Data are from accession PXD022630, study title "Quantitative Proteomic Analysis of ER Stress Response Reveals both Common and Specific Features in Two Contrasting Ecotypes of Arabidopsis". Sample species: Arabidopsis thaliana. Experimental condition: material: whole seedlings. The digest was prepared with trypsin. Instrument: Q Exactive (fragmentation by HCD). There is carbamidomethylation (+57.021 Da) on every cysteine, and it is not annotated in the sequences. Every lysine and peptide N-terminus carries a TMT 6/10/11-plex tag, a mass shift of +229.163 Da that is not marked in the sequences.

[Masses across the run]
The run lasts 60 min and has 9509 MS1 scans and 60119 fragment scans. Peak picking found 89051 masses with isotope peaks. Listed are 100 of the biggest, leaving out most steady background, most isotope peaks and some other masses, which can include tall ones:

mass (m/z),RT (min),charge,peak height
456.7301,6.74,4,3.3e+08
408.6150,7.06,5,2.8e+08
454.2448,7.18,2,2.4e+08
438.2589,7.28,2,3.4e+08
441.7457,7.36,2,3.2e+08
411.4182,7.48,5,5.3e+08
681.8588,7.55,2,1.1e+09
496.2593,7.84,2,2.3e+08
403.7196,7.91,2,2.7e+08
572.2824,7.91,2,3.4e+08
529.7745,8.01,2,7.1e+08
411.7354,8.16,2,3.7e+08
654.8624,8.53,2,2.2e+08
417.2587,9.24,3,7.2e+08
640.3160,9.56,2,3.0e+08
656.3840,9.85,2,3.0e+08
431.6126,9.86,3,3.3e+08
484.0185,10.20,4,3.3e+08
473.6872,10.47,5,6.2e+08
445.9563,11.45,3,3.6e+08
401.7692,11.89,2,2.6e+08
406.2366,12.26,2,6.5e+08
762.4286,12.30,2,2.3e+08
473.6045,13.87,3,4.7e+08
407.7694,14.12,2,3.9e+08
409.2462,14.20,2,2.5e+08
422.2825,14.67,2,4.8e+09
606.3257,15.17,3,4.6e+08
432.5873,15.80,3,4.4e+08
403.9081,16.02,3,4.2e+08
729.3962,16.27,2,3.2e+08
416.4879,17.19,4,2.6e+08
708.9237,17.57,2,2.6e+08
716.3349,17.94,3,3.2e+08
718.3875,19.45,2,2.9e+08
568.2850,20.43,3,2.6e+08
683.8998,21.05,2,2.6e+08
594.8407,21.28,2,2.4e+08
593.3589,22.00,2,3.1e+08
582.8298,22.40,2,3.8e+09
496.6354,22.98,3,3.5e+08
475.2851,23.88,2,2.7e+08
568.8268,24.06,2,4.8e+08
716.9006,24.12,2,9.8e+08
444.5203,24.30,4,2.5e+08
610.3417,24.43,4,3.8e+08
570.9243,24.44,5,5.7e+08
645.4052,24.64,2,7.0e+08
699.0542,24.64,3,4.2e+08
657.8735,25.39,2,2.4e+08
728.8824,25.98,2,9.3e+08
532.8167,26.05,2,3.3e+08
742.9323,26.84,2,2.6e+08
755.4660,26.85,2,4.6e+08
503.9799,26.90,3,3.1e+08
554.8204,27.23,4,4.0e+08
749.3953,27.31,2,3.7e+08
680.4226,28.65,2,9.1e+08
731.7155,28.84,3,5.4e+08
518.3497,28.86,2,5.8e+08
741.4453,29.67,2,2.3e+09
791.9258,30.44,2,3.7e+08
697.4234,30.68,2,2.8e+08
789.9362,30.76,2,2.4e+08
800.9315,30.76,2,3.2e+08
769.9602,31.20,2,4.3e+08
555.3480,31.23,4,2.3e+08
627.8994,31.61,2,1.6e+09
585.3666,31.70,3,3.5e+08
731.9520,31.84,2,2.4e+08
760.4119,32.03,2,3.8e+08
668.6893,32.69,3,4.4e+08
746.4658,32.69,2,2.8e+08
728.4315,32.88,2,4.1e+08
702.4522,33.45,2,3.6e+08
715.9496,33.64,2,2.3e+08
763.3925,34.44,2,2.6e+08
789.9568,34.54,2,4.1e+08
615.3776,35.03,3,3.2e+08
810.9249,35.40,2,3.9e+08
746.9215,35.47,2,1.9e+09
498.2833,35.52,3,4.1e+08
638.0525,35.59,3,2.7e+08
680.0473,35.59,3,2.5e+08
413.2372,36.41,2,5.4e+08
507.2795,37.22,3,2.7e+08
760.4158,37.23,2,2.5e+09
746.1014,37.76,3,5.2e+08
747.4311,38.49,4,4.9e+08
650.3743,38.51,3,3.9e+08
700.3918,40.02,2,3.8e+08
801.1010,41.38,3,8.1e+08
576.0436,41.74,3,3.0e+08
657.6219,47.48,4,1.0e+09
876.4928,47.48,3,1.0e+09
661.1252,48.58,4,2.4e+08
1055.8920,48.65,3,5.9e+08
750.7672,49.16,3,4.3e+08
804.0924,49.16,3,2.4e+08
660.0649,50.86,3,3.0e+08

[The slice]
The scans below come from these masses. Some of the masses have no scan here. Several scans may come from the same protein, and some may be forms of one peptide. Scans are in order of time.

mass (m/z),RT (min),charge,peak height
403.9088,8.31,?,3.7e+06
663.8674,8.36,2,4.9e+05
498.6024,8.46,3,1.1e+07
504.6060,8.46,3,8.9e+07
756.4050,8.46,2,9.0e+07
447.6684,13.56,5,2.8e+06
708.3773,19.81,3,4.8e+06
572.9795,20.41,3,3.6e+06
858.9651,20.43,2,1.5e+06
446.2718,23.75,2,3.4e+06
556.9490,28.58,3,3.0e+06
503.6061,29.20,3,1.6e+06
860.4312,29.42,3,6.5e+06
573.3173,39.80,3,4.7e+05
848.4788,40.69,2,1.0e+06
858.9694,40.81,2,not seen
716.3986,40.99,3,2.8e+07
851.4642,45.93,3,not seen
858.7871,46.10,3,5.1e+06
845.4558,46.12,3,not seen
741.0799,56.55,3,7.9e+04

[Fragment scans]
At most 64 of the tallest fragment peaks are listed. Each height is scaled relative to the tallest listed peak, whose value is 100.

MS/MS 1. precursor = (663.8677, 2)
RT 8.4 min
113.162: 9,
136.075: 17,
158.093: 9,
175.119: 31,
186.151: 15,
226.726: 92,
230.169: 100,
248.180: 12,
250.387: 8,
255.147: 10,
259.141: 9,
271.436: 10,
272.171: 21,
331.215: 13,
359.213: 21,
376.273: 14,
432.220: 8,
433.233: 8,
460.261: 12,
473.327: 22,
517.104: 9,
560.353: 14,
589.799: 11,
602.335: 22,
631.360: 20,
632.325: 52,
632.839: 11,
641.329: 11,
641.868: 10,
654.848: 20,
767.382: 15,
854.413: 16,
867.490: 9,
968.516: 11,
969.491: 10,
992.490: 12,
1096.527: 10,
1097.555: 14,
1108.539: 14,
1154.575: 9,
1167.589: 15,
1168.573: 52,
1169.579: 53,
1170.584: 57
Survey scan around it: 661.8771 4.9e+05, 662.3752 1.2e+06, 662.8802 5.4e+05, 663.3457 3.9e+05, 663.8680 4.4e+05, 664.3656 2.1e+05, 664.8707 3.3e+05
Sequence: ETYGSSPK
Confidence: 0.99
From: Thiocyanate methyltransferase 1 (HOL1, Q0WP12) (or a close relative)
Peak identities: Imm-Y (136.075); cleaved tag (230.169); a1 (331.215); b1 (359.213); y1 (376.273); b2 (460.261); y2 (473.327); y3 (560.353); precursor-H2O(2+) (654.848); b5 (767.382); b6 (854.413); y6 (867.490); y7 (968.516)

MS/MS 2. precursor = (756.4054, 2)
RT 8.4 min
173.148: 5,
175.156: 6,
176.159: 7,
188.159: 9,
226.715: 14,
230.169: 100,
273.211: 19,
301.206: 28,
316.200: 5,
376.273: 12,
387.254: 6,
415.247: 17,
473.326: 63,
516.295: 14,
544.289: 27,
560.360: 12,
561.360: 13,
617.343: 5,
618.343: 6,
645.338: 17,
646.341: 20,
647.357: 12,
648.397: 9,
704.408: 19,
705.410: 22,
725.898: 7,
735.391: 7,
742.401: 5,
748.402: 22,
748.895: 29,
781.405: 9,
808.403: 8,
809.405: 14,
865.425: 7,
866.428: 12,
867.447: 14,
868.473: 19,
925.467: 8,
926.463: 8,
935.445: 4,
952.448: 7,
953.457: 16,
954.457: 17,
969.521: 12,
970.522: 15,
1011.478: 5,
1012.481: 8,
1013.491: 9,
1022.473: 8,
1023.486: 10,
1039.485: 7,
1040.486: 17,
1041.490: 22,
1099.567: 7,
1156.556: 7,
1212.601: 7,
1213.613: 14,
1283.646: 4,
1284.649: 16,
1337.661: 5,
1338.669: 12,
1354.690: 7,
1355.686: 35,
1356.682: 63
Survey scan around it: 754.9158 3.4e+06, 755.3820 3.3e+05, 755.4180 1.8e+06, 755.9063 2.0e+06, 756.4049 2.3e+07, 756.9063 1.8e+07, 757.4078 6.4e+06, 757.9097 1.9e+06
Against scan 1, this peptide measures about 185.08 Da heavier. The peaks in common include scan 1's y1, y2 and y3. Moved by the same mass: scan 1's b1 to 544.289 (b3 here), b2 to 645.338 (b4 here), b5 to 952.448 (b7 here), b6 to 1039.485 (b8 here).
Sequence: ANETYGSSPK
Confidence: 0.99
From: Thiocyanate methyltransferase 1 (HOL1, Q0WP12) (or a close relative)
Peak identities: cleaved tag (230.169); a1 (273.211); b1 (301.206); y1 (376.273); a2 (387.254); b2 (415.247); y2 (473.326); a3 (516.295); b3 (544.289); y3 (560.360); a4 (617.343); b4 (645.338); y5 (704.408); b5 (808.403); b6 (865.425); b7 (952.448); a8 (1011.478); b8-NH3 (1022.473); b8 (1039.485)

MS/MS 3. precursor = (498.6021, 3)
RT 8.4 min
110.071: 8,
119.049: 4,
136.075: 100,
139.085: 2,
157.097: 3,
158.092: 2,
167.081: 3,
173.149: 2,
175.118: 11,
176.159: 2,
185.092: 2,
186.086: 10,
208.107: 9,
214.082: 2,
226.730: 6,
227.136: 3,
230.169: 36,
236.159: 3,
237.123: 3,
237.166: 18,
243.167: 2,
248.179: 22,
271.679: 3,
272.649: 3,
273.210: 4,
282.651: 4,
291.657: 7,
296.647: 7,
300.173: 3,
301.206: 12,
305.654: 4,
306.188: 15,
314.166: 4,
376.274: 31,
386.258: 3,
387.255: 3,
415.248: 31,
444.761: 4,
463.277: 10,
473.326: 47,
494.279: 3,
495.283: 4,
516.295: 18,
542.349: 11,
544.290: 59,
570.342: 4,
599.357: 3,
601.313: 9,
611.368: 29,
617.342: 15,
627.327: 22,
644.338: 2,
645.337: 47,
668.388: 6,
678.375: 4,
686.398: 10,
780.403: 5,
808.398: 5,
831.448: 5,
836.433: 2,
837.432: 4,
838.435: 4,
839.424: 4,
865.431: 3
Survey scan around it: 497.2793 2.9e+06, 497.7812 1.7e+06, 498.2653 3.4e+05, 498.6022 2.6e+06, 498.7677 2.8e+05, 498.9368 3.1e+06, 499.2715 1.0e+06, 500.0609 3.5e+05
Against scan 2, this peptide measures about 18.01 Da lighter. The peaks in common include scan 2's b1, b2, b3, b4, b5, y1 and y2. Moved by the same mass: that scan's y3 to 542.349, y5 to 686.398.
Sequence: ANETYGSS(-h2o)PK
Confidence: 0.85
Alternative assignments: ANETYGS(-h2o)SPK (prob. 0.05)
From: Thiocyanate methyltransferase 1 (HOL1, Q0WP12) (or a close relative)
Peak identities, taking the likeliest candidate: Imm-Y (136.075); int(S(-h2o)P-CO) (139.085); int(S(-h2o)P) (167.081); int(GSS(-h2o)) (214.082); cleaved tag (230.169); y2(2+) (237.166); y3(2+) (271.679); a1 (273.210); b1 (301.206); y4-H2O(2+) (306.188); y1 (376.274); a2 (387.255); b2 (415.248); y2 (473.326); a3 (516.295); y3 (542.349); b3 (544.290); y4-H2O (611.368); a4 (617.342); b4-H2O (627.327); b4 (645.337); y5-H2O (668.388); y5 (686.398); a5 (780.403); b5 (808.398); y6-H2O (831.448)

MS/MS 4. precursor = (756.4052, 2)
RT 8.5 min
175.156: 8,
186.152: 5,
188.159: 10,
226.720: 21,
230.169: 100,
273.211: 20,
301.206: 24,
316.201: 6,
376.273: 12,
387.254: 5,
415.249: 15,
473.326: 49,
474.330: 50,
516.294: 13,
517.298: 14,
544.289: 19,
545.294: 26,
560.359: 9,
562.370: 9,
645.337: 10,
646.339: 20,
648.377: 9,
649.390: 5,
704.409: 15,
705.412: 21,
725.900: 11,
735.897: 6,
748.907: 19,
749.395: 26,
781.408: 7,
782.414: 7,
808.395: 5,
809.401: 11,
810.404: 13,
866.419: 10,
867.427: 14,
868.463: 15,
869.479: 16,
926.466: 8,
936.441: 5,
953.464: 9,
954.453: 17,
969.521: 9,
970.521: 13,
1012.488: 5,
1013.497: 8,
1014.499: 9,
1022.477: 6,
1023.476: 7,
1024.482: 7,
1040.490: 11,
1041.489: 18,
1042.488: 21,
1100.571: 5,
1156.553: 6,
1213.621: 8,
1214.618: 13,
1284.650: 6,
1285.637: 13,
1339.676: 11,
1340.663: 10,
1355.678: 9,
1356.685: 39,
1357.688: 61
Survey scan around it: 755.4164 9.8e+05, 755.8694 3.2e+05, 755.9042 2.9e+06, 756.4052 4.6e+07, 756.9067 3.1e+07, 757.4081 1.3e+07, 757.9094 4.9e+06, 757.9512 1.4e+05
Same precursor as scan 2 and at about the same time. The peaks in common include that scan's b2, b3, b4, b5, y1, y2, y3 and y5.
Sequence: ANETYGSSPK
Confidence: 0.99
From: Thiocyanate methyltransferase 1 (HOL1, Q0WP12) (or a close relative)
Peak identities: cleaved tag (230.169); a1 (273.211); b1 (301.206); y1 (376.273); a2 (387.254); b2 (415.249); y2 (473.326); a3 (516.294); b3 (544.289); y3 (560.359); b4 (645.337); y5 (704.409); b5 (808.395)

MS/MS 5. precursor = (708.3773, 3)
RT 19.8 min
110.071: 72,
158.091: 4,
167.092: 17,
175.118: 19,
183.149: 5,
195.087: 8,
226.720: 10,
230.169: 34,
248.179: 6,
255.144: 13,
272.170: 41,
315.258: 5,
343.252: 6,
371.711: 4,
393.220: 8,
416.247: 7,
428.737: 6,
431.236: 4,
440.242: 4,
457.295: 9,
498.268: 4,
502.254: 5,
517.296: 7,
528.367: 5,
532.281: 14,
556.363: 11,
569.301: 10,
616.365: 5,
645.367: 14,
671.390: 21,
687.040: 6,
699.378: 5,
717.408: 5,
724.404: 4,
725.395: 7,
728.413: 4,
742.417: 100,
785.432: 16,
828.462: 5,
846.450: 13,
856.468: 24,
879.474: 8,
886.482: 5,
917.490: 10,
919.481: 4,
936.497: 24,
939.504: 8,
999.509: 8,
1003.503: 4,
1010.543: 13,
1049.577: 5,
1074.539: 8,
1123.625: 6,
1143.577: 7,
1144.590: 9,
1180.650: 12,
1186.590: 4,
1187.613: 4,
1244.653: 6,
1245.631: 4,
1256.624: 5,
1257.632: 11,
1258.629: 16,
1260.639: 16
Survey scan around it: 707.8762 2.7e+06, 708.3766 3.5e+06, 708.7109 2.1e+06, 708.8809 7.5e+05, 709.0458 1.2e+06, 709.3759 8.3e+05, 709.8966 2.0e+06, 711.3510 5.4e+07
Sequence: INVN(deam)GGAM(ox)AIGHPLGATGAR
Confidence: 0.99
From: 3-ketoacyl-CoA thiolase 2, peroxisomal (PED1, Q56WD9)
Peak identities: Imm-H (110.071); y1-NH3 (158.091); int(GH-CO) (167.092); y1 (175.118); int(GH) (195.087); cleaved tag (230.169); a1 (315.258); b1 (343.252); y8(2+) (371.711); y9-H2O(2+) (431.236); y9(2+) (440.242); b2 (457.295); a3 (528.367); y6 (532.281); b3 (556.363); y7 (645.367); b4 (671.390); precursor-CH4SO(3+) (687.040); y8-H2O (724.404); y8-NH3 (725.395); b5 (728.413); y8 (742.417); b6 (785.432); b7 (856.468); y9 (879.474); y10 (936.497); b8-CH4SO (939.504); b8 (1003.503); b9-CH4SO (1010.543); y11 (1049.577); b9 (1074.539); b10-CH4SO (1123.625); b11-CH4SO (1180.650); b10 (1187.613); b11 (1244.653)

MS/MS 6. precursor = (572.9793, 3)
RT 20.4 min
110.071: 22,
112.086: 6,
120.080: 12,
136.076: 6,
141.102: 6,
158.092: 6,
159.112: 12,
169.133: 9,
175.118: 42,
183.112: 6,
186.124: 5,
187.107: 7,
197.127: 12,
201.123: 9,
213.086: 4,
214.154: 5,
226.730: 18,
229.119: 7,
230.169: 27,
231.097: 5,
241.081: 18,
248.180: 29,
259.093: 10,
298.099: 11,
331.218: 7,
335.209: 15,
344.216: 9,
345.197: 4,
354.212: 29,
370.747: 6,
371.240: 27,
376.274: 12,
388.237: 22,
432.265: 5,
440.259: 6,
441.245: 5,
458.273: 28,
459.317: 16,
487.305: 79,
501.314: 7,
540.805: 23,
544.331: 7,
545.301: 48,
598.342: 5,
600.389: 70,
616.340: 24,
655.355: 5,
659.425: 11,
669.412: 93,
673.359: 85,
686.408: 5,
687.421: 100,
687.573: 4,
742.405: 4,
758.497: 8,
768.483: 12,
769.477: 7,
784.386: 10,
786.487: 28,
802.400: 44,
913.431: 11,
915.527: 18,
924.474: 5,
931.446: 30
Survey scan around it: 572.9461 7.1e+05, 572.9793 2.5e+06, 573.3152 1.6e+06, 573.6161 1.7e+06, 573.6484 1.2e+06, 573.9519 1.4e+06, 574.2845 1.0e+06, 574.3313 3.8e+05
Sequence: TGVLSVEEGASSPVR
Confidence: 0.99
From: (+)-neomenthol dehydrogenase (SDR1, Q9M2E2)
Peak identities: Imm-R-NH3 (112.086); y1-NH3 (158.092); int(SV-CO) (159.112); int(PV-CO) (169.133); y1 (175.118); int(LS-H2O) (183.112); y3(2+) (186.124); int(SV) (187.107); int(PV) (197.127); int(LS) (201.123); int(VE) (229.119); cleaved tag (230.169); int(EE-CO) (231.097); int(EE-H2O) (241.081); int(EE) (259.093); b1 (331.218); y3-NH3 (354.212); y3 (371.240); b2 (388.237); y4-H2O (440.259); y4-NH3 (441.245); y4 (458.273); b3 (487.305); y5 (545.301); b4 (600.389); y6 (616.340); y7-H2O (655.355); a5 (659.425); b5-H2O (669.412); y7 (673.359); b5 (687.421); a6 (758.497); b6-H2O (768.483); b6-H2O M+1 (769.477); y8-H2O (784.386); b6 (786.487); y8 (802.400); y9-H2O (913.431); b7 (915.527); y9 (931.446)

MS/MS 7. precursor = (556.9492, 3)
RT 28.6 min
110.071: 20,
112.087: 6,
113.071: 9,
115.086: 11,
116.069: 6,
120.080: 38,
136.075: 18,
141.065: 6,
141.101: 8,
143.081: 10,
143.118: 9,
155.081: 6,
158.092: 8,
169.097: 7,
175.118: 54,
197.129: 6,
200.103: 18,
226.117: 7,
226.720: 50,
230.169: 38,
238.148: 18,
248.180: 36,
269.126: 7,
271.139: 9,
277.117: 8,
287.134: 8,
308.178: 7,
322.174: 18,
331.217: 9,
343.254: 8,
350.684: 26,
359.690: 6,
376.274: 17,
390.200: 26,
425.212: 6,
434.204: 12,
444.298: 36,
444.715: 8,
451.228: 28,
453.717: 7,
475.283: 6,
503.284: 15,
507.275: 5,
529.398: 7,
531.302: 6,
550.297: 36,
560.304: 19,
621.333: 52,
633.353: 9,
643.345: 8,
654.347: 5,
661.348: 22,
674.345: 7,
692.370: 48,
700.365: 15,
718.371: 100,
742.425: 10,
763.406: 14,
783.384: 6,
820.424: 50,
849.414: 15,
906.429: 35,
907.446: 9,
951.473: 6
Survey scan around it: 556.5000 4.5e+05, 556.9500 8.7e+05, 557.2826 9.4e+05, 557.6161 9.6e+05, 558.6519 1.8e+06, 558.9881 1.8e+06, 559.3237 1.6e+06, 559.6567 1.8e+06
Sequence: CIGTGMGAAAVFER
Confidence: 0.99
From: 3-ketoacyl-CoA thiolase 2, peroxisomal (PED1, Q56WD9) (or a close relative)
Peak identities: Imm-R-NH3 (112.087); int(AA-CO) (115.086); Imm-F (120.080); int(AA) (143.081); y1-NH3 (158.092); y1 (175.118); int(GAA) (200.103); y3(2+) (226.117); cleaved tag (230.169); int(GAAA) (271.139); int(FE) (277.117); y2-NH3 (287.134); b1 (390.200); y3-NH3 (434.204); y3 (451.228); a2 (475.283); b2 (503.284); y4 (550.297); b3 (560.304); y5 (621.333); a4 (633.353); b4-H2O (643.345); b4 (661.348); y6 (692.370); b5-H2O (700.365); b5 (718.371); y7 (763.406); y8 (820.424); b6 (849.414); b7 (906.429); b7 M+1 (907.446); y9 (951.473)

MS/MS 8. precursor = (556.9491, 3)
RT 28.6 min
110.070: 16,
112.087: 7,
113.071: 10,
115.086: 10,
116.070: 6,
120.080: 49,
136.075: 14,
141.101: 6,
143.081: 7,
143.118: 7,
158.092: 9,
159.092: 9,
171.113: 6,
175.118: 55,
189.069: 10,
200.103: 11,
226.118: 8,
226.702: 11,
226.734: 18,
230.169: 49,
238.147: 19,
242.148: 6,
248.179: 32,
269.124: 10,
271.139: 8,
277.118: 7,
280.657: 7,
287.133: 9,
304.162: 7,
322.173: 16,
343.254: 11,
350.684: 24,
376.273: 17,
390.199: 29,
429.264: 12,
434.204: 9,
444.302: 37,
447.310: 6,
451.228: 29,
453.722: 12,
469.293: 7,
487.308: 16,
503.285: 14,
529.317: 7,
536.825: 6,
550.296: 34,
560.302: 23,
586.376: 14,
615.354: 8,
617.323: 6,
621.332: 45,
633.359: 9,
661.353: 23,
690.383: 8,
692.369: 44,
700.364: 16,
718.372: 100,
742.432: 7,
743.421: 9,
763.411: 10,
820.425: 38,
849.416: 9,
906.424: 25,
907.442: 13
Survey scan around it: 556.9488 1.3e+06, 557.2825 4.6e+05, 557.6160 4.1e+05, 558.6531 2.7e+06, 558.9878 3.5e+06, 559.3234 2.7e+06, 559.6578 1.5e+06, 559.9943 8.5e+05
Same precursor as scan 7 and at about the same time. The peaks in common include that scan's y1, y3, y3(2+), y4, y5, y6, y7 and y8.
Sequence: CIGTGMGAAAVFER
Confidence: 0.99
From: 3-ketoacyl-CoA thiolase 2, peroxisomal (PED1, Q56WD9) (or a close relative)
Peak identities: Imm-R-NH3 (112.087); int(AA-CO) (115.086); Imm-F (120.080); int(AA) (143.081); int(IG-CO) (143.118); y1-NH3 (158.092); int(IG) (171.113); y1 (175.118); int(GM) (189.069); int(GAA) (200.103); y3(2+) (226.118); cleaved tag (230.169); int(AAV) (242.148); int(GAAA) (271.139); int(FE) (277.118); y2-NH3 (287.133); y2 (304.162); b1 (390.199); y3-NH3 (434.204); y3 (451.228); b2 (503.285); y4 (550.296); b3 (560.302); y5 (621.332); a4 (633.359); b4 (661.353); a5 (690.383); y6 (692.369); b5-H2O (700.364); b5 (718.372); y7 (763.411); y8 (820.425); b6 (849.416); b7 (906.424); b7 M+1 (907.442)

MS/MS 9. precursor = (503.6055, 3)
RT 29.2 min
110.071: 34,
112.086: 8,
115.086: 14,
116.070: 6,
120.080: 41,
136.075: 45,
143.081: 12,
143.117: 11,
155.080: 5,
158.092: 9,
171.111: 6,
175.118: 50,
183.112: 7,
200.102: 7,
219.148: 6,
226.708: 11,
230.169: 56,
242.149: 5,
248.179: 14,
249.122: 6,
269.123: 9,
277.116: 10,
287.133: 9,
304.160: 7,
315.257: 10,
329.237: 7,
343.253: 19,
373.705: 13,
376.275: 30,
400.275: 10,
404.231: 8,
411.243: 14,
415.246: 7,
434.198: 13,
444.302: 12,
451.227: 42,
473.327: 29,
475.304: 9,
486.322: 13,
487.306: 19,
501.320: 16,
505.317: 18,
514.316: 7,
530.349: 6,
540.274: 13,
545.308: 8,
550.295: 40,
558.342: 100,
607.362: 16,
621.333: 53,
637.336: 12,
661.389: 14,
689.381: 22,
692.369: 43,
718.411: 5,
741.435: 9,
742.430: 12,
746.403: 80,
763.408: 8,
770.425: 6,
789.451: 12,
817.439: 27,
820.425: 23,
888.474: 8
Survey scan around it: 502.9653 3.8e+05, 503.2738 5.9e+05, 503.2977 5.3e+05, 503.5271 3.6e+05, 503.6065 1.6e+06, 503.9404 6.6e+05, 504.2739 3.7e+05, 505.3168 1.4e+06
Against scan 8, the neutral mass is about 160.03 Da lighter. Shared peaks include that scan's y1, y2, y3, y4, y5, y6, y7 and y8. Shifted by that mass: that scan's b2 to 343.253 (b1 here), b3 to 400.275 (b2 here), b4 to 501.320 (b3 here), b5 to 558.342 (b4 here), b6 to 689.381 (b5 here).
Sequence: IGTGMGAAAVFER
Confidence: 0.99
From: 3-ketoacyl-CoA thiolase 2, peroxisomal (PED1, Q56WD9) (or a close relative)
Peak identities: Imm-R-NH3 (112.086); int(AA-CO) (115.086); Imm-F (120.080); int(AA) (143.081); int(AV-CO) (143.117); y1-NH3 (158.092); int(AV) (171.111); y1 (175.118); int(GAA) (200.102); cleaved tag (230.169); int(AAV) (242.149); int(FE-CO) (249.122); int(FE) (277.116); y2-NH3 (287.133); y2 (304.160); a1 (315.257); b1 (343.253); b2 (400.275); y3-NH3 (434.198); y3 (451.227); a3 (473.327); b3 (501.320); a4 (530.349); y4 (550.295); b4 (558.342); y5 (621.333); a5 (661.389); b5 (689.381); y6 (692.369); a6 (718.411); b6 (746.403); y7 (763.408); a7 (789.451); b7 (817.439); y8 (820.425); b8 (888.474)

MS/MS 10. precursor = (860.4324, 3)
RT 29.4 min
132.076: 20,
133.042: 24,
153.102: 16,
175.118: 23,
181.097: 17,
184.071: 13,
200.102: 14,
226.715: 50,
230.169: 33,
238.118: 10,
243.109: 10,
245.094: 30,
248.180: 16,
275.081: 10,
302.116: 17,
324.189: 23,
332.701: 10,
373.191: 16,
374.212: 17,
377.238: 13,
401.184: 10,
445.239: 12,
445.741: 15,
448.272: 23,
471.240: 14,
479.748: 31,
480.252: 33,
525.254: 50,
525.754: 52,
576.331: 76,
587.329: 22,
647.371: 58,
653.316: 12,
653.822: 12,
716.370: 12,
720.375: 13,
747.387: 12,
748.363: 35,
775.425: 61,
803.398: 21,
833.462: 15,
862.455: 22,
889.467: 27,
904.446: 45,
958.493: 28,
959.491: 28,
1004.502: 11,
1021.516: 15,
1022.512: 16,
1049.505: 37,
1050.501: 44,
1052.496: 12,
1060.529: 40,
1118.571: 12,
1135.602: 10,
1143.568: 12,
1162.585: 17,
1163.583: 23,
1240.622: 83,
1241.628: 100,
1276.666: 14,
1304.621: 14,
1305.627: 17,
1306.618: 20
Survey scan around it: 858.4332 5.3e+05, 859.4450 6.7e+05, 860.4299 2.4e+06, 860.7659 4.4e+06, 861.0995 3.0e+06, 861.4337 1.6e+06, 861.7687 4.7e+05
Sequence: FAQAQNCLLPM(ox)GVTSENVAQR
Confidence: 0.99
From: 3-ketoacyl-CoA thiolase 2, peroxisomal (PED1, Q56WD9)
Peak identities: Imm-C(cam) (133.042); y1 (175.118); cleaved tag (230.169); int(PM(ox)G) (302.116); y3 (374.212); b1 (377.238); int(PM(ox)GV) (401.184); b2 (448.272); b3 (576.331); y5 (587.329); b4 (647.371); y6 (716.370); b5 (775.425); y7 (803.398); b6 (889.467); y8 (904.446); a7 (1021.516); a7 M+1 (1022.512); b7 (1049.505); b7 M+1 (1050.501); y10 (1060.529); y11-CH4SO (1143.568); b8 (1162.585); b8 M+1 (1163.583); y12-CH4SO (1240.622); y12-CH4SO M+1 (1241.628); y12 (1304.621); y12 M+1 (1305.627); y12 M+2 (1306.618)

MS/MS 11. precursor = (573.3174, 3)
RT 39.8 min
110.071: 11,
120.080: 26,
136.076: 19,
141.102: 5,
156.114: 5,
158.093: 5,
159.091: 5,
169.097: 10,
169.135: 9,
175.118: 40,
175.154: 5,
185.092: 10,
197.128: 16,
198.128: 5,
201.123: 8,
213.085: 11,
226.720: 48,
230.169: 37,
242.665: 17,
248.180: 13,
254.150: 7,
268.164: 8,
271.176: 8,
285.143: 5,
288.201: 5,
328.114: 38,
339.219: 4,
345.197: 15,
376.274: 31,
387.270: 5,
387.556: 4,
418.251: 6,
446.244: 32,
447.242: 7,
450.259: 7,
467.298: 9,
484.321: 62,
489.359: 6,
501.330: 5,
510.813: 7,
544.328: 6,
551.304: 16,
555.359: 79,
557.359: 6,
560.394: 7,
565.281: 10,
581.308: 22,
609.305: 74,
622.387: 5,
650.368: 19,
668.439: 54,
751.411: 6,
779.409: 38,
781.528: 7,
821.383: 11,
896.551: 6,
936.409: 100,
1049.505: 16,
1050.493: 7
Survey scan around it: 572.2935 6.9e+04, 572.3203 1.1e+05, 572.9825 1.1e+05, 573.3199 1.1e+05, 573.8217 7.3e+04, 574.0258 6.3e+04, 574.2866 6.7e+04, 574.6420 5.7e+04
Sequence: DTYPDDLLAPVLR picked at isotope +1
Confidence: 0.99
From: 3-ketoacyl-CoA thiolase 2, peroxisomal (PED1, Q56WD9)
Peak identities: Imm-Y (136.076); int(AP-CO) (141.102); y1-NH3 (158.093); int(AP) (169.097); int(PV-CO) (169.135); y1 (175.118); int(PD-CO) (185.092); int(PV) (197.128); int(PD) (213.085); cleaved tag (230.169); y4(2+) (242.665); int(APV) (268.164); y2-NH3 (271.176); y2 (288.201); int(PDD) (328.114); b1 (345.197); y3 (387.270); a2 (418.251); b2 (446.244); b2 M+1 (447.242); y4-NH3 (467.298); y4 (484.321); y5 (555.359); a3 (581.308); b3 (609.305); y6 (668.439); y7 (781.528); b5 (821.383); y8 (896.551); b6 (936.409)

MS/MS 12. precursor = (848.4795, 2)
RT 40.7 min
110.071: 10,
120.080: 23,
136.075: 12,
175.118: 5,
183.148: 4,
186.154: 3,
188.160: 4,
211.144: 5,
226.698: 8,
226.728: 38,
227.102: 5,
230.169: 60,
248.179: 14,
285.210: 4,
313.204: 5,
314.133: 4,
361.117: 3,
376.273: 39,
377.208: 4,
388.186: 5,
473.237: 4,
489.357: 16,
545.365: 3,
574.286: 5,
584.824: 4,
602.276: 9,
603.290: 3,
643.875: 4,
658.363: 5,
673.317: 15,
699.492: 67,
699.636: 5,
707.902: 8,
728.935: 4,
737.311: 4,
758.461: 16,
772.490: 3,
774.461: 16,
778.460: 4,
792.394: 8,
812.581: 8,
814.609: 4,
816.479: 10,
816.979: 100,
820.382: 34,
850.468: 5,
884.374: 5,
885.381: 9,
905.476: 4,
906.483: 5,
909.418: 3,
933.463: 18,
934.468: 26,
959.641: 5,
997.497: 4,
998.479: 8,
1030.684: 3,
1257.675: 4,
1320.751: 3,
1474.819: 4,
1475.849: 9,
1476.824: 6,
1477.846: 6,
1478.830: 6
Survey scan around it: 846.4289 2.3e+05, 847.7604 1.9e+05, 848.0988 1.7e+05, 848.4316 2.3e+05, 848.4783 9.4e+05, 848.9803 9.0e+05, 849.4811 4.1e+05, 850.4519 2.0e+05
Sequence: M(ox)CEAFIPLLK
Confidence: 0.99
From: (+)-neomenthol dehydrogenase (SDR1, Q9M2E2)
Peak identities: Imm-F (120.080); cleaved tag (230.169); int(CEA) (361.117); y1 (376.273); b1 (377.208); b2-CH4SO (473.237); y2 (489.357); b3-CH4SO (602.276); b3-CH4SO M+1 (603.290); b4-CH4SO (673.317); y4 (699.492); b4 (737.311); y5 (812.581); precursor-CH4SO(2+) (816.479); b5-CH4SO (820.382); b5 (884.374); b6-CH4SO (933.463); y6 (959.641); y7 (1030.684)

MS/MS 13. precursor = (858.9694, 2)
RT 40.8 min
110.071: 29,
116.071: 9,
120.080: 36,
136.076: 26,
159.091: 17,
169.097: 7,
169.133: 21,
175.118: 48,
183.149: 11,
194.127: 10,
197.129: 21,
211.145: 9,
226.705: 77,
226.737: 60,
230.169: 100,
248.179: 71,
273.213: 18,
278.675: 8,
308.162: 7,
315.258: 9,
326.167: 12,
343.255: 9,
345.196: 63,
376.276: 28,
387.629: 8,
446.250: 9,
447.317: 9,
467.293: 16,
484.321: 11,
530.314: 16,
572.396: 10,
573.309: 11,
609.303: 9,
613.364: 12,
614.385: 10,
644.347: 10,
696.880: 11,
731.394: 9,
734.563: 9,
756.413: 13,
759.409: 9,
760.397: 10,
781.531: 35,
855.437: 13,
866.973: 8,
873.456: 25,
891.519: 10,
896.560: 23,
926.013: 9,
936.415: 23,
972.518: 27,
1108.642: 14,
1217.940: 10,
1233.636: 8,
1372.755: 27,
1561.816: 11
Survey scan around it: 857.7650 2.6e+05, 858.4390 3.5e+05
Sequence: DTYPDDLLAPVLR
Confidence: 0.99
From: 3-ketoacyl-CoA thiolase 2, peroxisomal (PED1, Q56WD9)
Peak identities: Imm-Y (136.076); y1 (175.118); cleaved tag (230.169); b1 (345.196); b2 (446.250); y4-NH3 (467.293); y4 (484.321); b3 (609.303); y7 (781.531); y8 (896.560); b6 (936.415); y10 (1108.642); b9 (1233.636); y12 (1372.755)

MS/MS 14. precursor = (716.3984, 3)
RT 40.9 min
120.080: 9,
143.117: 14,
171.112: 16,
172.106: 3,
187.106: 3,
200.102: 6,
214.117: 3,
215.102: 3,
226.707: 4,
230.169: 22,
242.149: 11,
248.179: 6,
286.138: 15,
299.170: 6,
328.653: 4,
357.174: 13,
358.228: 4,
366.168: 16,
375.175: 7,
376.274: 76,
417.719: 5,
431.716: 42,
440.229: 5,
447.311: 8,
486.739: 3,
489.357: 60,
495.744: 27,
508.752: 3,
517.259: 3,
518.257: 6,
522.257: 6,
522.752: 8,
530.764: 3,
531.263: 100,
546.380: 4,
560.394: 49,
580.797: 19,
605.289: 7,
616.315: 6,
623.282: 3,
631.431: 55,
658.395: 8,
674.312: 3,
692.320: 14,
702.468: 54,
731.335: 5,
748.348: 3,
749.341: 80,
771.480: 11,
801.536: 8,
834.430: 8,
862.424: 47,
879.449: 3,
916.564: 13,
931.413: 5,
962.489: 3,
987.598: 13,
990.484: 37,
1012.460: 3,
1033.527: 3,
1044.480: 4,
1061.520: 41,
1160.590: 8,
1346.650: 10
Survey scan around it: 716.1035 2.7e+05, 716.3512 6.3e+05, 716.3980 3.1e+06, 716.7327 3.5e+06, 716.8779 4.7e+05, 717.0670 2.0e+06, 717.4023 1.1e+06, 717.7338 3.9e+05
Sequence: QCSSGLQAVADVAAAIK
Confidence: 0.99
From: 3-ketoacyl-CoA thiolase 2, peroxisomal (PED1, Q56WD9) (or a close relative)
Peak identities: int(GL-CO) (143.117); int(GL) (171.112); int(QA-CO) (172.106); int(DV-CO) (187.106); int(QA) (200.102); int(AAA) (214.117); int(DV) (215.102); cleaved tag (230.169); int(LQ) (242.149); int(VAD) (286.138); int(GLQ) (299.170); int(AVAD) (357.174); b1 (358.228); y1 (376.274); y2 (489.357); b2 (518.257); y3 (560.394); b3 (605.289); y4 (631.431); b4-H2O (674.312); b4 (692.320); y5 (702.468); b5-H2O (731.335); b5 (749.341); y6 (801.536); a6 (834.430); b6 (862.424); y7 (916.564); a7 (962.489); y8 (987.598); b7 (990.484); a8 (1033.527); b8 (1061.520); b9 (1160.590); b11 (1346.650)

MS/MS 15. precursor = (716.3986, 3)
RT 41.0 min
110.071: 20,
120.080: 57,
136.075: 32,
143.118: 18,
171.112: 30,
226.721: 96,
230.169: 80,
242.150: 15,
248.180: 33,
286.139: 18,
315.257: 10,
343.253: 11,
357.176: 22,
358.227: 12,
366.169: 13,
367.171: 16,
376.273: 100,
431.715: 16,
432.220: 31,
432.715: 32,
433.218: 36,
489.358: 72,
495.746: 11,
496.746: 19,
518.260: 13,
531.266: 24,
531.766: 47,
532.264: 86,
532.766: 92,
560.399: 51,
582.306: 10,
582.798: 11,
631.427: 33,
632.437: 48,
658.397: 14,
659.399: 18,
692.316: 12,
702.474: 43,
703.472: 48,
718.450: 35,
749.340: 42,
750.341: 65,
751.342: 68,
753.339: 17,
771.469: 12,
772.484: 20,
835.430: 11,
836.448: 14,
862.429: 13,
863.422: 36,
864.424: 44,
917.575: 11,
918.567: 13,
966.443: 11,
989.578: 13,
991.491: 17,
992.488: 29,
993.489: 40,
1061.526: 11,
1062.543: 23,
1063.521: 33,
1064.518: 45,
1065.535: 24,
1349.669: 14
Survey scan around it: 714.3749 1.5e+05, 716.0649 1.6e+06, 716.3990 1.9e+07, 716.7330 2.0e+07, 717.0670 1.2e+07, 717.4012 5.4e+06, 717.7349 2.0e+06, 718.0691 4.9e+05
The same precursor as scan 14 and at about the same time. Recurring here: that scan's b5, b6, b8, y1, y2, y3, y4 and y5.
Sequence: QCSSGLQAVADVAAAIK
Confidence: 0.99
From: 3-ketoacyl-CoA thiolase 2, peroxisomal (PED1, Q56WD9) (or a close relative)
Peak identities: cleaved tag (230.169); b1 (358.227); y1 (376.273); y2 (489.358); b2 (518.260); y3 (560.399); y4 (631.427); b4 (692.316); y5 (702.474); b5 (749.340); b6 (862.429); b8 (1061.526)

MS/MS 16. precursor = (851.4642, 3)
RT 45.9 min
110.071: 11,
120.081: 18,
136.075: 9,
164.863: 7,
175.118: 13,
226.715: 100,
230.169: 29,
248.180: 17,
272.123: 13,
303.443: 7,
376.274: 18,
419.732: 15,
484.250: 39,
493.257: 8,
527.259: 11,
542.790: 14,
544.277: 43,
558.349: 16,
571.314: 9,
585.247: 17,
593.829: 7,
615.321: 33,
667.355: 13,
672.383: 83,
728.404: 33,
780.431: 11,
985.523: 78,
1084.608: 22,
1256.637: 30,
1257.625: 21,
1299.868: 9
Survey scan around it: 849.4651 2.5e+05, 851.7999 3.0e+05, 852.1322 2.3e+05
Sequence: TNLNPSEVGDIVVGTVLAPGSQR
Confidence: 0.99
From: 3-ketoacyl-CoA thiolase 2, peroxisomal (PED1, Q56WD9)
Peak identities: y1 (175.118); cleaved tag (230.169); int(VGD) (272.123); y10(2+) (493.257); y5-NH3 (527.259); y11(2+) (542.790); y5 (544.277); b3 (558.349); int(PSEVGD) (585.247); y6 (615.321); b4 (672.383); y7 (728.404); b7 (985.523); b8 (1084.608); b10 (1256.637); b10 M+1 (1257.625)

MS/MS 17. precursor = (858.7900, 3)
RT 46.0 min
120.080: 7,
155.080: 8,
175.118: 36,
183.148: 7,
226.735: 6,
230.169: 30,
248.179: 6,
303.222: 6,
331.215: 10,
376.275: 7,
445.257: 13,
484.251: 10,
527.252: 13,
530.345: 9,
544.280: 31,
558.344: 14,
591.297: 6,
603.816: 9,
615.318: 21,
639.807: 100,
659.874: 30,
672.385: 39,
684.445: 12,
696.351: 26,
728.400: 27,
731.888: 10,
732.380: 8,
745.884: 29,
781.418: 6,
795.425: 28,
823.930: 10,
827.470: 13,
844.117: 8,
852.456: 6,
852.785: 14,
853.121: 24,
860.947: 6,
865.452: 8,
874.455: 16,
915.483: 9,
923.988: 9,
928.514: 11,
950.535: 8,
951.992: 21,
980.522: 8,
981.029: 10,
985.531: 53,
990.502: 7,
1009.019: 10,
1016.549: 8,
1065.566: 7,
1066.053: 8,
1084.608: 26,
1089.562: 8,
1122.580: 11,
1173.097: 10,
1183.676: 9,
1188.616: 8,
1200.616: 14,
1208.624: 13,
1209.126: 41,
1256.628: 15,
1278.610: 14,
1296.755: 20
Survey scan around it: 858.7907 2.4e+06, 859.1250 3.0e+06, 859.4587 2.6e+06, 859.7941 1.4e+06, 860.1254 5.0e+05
Relative to scan 16, this peptide measures about 21.98 Da heavier. The peaks in common include that scan's b3, b4, y1, y5, y6 and y7. Moved by the same mass: scan 16's b10 to 1278.610.
Sequence: TNLNPSEVGDIVVGTVLAPGSQR, carrying a sodium ion in place of a proton (+21.982 Da) at an undetermined site
Confidence: 0.90
From: 3-ketoacyl-CoA thiolase 2, peroxisomal (PED1, Q56WD9)
Peak identities: int(PG) (155.080); y1 (175.118); cleaved tag (230.169); a1 (303.222); b1 (331.215); b2 (445.257); y5-NH3 (527.252); a3 (530.345); y5 (544.280); b3 (558.344); y6 (615.318); b4 (672.385); y7 (728.400); y16(2+) (795.425); y8 (827.470); precursor-H2O(3+) (852.785); precursor-NH3(3+) (853.121); y9 (928.514); y19(2+) (951.992); y20(2+) (1009.019); y21(2+) (1065.566); y21(2+) M+1 (1066.053); y22(2+) (1122.580); y12 (1183.676); b10 (1278.610); y13 (1296.755)

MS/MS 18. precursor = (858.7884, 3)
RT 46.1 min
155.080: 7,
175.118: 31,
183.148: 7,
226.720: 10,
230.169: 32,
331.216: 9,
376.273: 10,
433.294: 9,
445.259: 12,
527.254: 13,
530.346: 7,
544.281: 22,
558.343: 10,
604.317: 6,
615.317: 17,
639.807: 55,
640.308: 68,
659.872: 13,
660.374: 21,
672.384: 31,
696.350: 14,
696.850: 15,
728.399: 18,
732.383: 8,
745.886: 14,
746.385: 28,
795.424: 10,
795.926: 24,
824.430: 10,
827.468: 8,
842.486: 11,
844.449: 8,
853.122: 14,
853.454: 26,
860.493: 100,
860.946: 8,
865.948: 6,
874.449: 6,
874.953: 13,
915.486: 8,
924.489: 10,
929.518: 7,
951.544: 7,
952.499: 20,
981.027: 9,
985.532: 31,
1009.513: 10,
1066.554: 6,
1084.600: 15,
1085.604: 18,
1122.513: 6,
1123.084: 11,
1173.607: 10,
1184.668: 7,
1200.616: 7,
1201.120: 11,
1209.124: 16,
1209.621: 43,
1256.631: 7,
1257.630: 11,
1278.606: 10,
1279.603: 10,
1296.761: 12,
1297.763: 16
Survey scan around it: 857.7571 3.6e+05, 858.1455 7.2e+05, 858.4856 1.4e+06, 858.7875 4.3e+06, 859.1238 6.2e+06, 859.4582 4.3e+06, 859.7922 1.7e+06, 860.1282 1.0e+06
Same precursor as scan 17 and at about the same time. The peaks in common include scan 17's b10, y1, y5, y6, y7, y8, y13 and y16(2+).
Sequence: TNLNPSEVGDIVVGTVLAPGSQR with a sodium ion in place of a proton (+21.982 Da) (unlocalised)
Confidence: 0.90
From: 3-ketoacyl-CoA thiolase 2, peroxisomal (PED1, Q56WD9)
Peak identities: y1 (175.118); cleaved tag (230.169); b1 (331.216); b2 (445.259); y5-NH3 (527.254); a3 (530.346); y5 (544.281); b3 (558.343); y6 (615.317); b4 (672.384); y7 (728.399); y16(2+) (795.424); y8 (827.468); precursor-NH3(3+) (853.122); precursor-NH3(3+) M+1 (853.454); b10 (1278.606); b10 M+1 (1279.603); y13 (1296.761); y13 M+1 (1297.763)

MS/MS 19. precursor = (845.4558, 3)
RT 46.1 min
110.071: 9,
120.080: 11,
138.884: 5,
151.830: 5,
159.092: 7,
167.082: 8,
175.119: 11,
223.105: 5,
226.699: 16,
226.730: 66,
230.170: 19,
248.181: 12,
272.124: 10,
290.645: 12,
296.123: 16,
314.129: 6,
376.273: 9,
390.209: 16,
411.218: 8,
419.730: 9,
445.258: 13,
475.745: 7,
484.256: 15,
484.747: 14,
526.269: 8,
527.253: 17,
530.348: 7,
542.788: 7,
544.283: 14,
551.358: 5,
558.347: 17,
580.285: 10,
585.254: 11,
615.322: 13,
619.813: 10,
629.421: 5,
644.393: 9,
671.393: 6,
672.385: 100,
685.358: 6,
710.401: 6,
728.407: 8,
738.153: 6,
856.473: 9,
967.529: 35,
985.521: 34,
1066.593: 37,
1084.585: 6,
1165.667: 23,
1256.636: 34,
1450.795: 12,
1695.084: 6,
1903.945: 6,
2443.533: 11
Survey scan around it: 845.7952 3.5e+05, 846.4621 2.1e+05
Compared with scan 16, this peptide measures about 18.03 Da lighter. Shared peaks include scan 16's b4, b7, b8, b10, y1, y5, y6 and y7.
Sequence: TNLNPSEVGDIVVGT(-h2o)VLAPGSQR
Confidence: 0.85
From: 3-ketoacyl-CoA thiolase 2, peroxisomal (PED1, Q56WD9)
Peak identities: y1 (175.119); cleaved tag (230.170); int(VGD) (272.124); int(PSE-H2O) (296.123); int(PSE) (314.129); y3 (390.209); b2 (445.258); y5-H2O (526.269); y5-NH3 (527.253); a3 (530.348); y5 (544.283); b3 (558.347); int(PSEVGD) (585.254); y6 (615.322); a4 (644.393); b4 (672.385); y7-H2O (710.401); y7 (728.407); b6 (856.473); y10 (967.529); b7 (985.521); y11 (1066.593); b8 (1084.585); y12 (1165.667); b10 (1256.636); y15 (1450.795)

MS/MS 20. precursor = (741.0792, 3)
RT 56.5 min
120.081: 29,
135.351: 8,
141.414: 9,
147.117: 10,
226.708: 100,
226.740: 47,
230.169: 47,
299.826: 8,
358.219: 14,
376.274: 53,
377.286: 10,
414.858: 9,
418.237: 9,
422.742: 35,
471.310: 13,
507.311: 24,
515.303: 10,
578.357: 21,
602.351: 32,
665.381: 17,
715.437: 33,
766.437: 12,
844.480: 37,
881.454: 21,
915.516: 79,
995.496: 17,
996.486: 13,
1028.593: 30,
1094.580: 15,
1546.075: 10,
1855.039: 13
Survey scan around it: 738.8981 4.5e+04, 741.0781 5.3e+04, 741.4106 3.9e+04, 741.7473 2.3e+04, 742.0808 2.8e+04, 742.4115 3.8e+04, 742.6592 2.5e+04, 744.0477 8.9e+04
Sequence: GIAMLEALVVNDTSAMK
Confidence: 0.99
From: Mitochondrial fission 1 protein B (FIS1B, Q94CK3)
Peak identities: cleaved tag (230.169); y1 (376.274); b3 (471.310); y2 (507.311); y3 (578.357); b4 (602.351); y4 (665.381); b5 (715.437); y5 (766.437); b6 (844.480); y6 (881.454); b7 (915.516); y7 (995.496); y7 M+1 (996.486); b8 (1028.593); y8 (1094.580)

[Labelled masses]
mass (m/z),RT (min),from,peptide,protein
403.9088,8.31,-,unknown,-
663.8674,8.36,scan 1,ETYGSSPK,HOL1 (or a close relative)
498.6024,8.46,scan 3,ANETYGSS(-h2o)PK (site uncertain),HOL1 (or a close relative)
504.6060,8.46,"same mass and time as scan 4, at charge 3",ANETYGSSPK,HOL1 (or a close relative)
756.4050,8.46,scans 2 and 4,ANETYGSSPK,HOL1 (or a close relative)
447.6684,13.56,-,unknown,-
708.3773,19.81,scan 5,INVN(deam)GGAM(ox)AIGHPLGATGAR,PED1
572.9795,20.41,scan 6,TGVLSVEEGASSPVR,SDR1
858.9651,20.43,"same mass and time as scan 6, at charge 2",TGVLSVEEGASSPVR,SDR1
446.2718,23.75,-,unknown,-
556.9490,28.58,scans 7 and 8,CIGTGMGAAAVFER,PED1 (or a close relative)
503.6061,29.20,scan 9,IGTGMGAAAVFER,PED1 (or a close relative)
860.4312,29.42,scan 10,FAQAQNCLLPM(ox)GVTSENVAQR,PED1
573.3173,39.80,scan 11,DTYPDDLLAPVLR picked at isotope +1,PED1
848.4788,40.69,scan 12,M(ox)CEAFIPLLK,SDR1
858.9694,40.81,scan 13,DTYPDDLLAPVLR,PED1
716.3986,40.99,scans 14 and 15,QCSSGLQAVADVAAAIK,PED1 (or a close relative)
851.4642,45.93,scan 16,TNLNPSEVGDIVVGTVLAPGSQR,PED1
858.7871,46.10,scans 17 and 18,TNLNPSEVGDIVVGTVLAPGSQR with a sodium ion in place of a proton (+21.982 Da); the site is not settled,PED1
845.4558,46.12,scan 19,TNLNPSEVGDIVVGT(-h2o)VLAPGSQR,PED1
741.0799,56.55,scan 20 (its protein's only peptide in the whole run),GIAMLEALVVNDTSAMK,FIS1B (rests on one peptide)

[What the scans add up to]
- Scans 1, 2, 3 and 4: 2 peptides of Thiocyanate methyltransferase 1 (HOL1, Q0WP12). These scans cover residues 104-113 of its 227 residues. Each could also come from a close relative.
- Scans 5, 7, 8, 9, 10, 11, 13, 14, 15, 16, 17, 18 and 19: 7 peptides of 3-ketoacyl-CoA thiolase 2, peroxisomal (PED1, Q56WD9). These scans cover residues 72-84, 90-112, 137-153, 186-206, 382-401 and 425-438 of its 462 residues. 3 of the peptides could also come from a close relative.
- Scans 6 and 12: 2 peptides of (+)-neomenthol dehydrogenase (SDR1, Q9M2E2). These scans cover residues 143-152 and 259-273 of its 296 residues.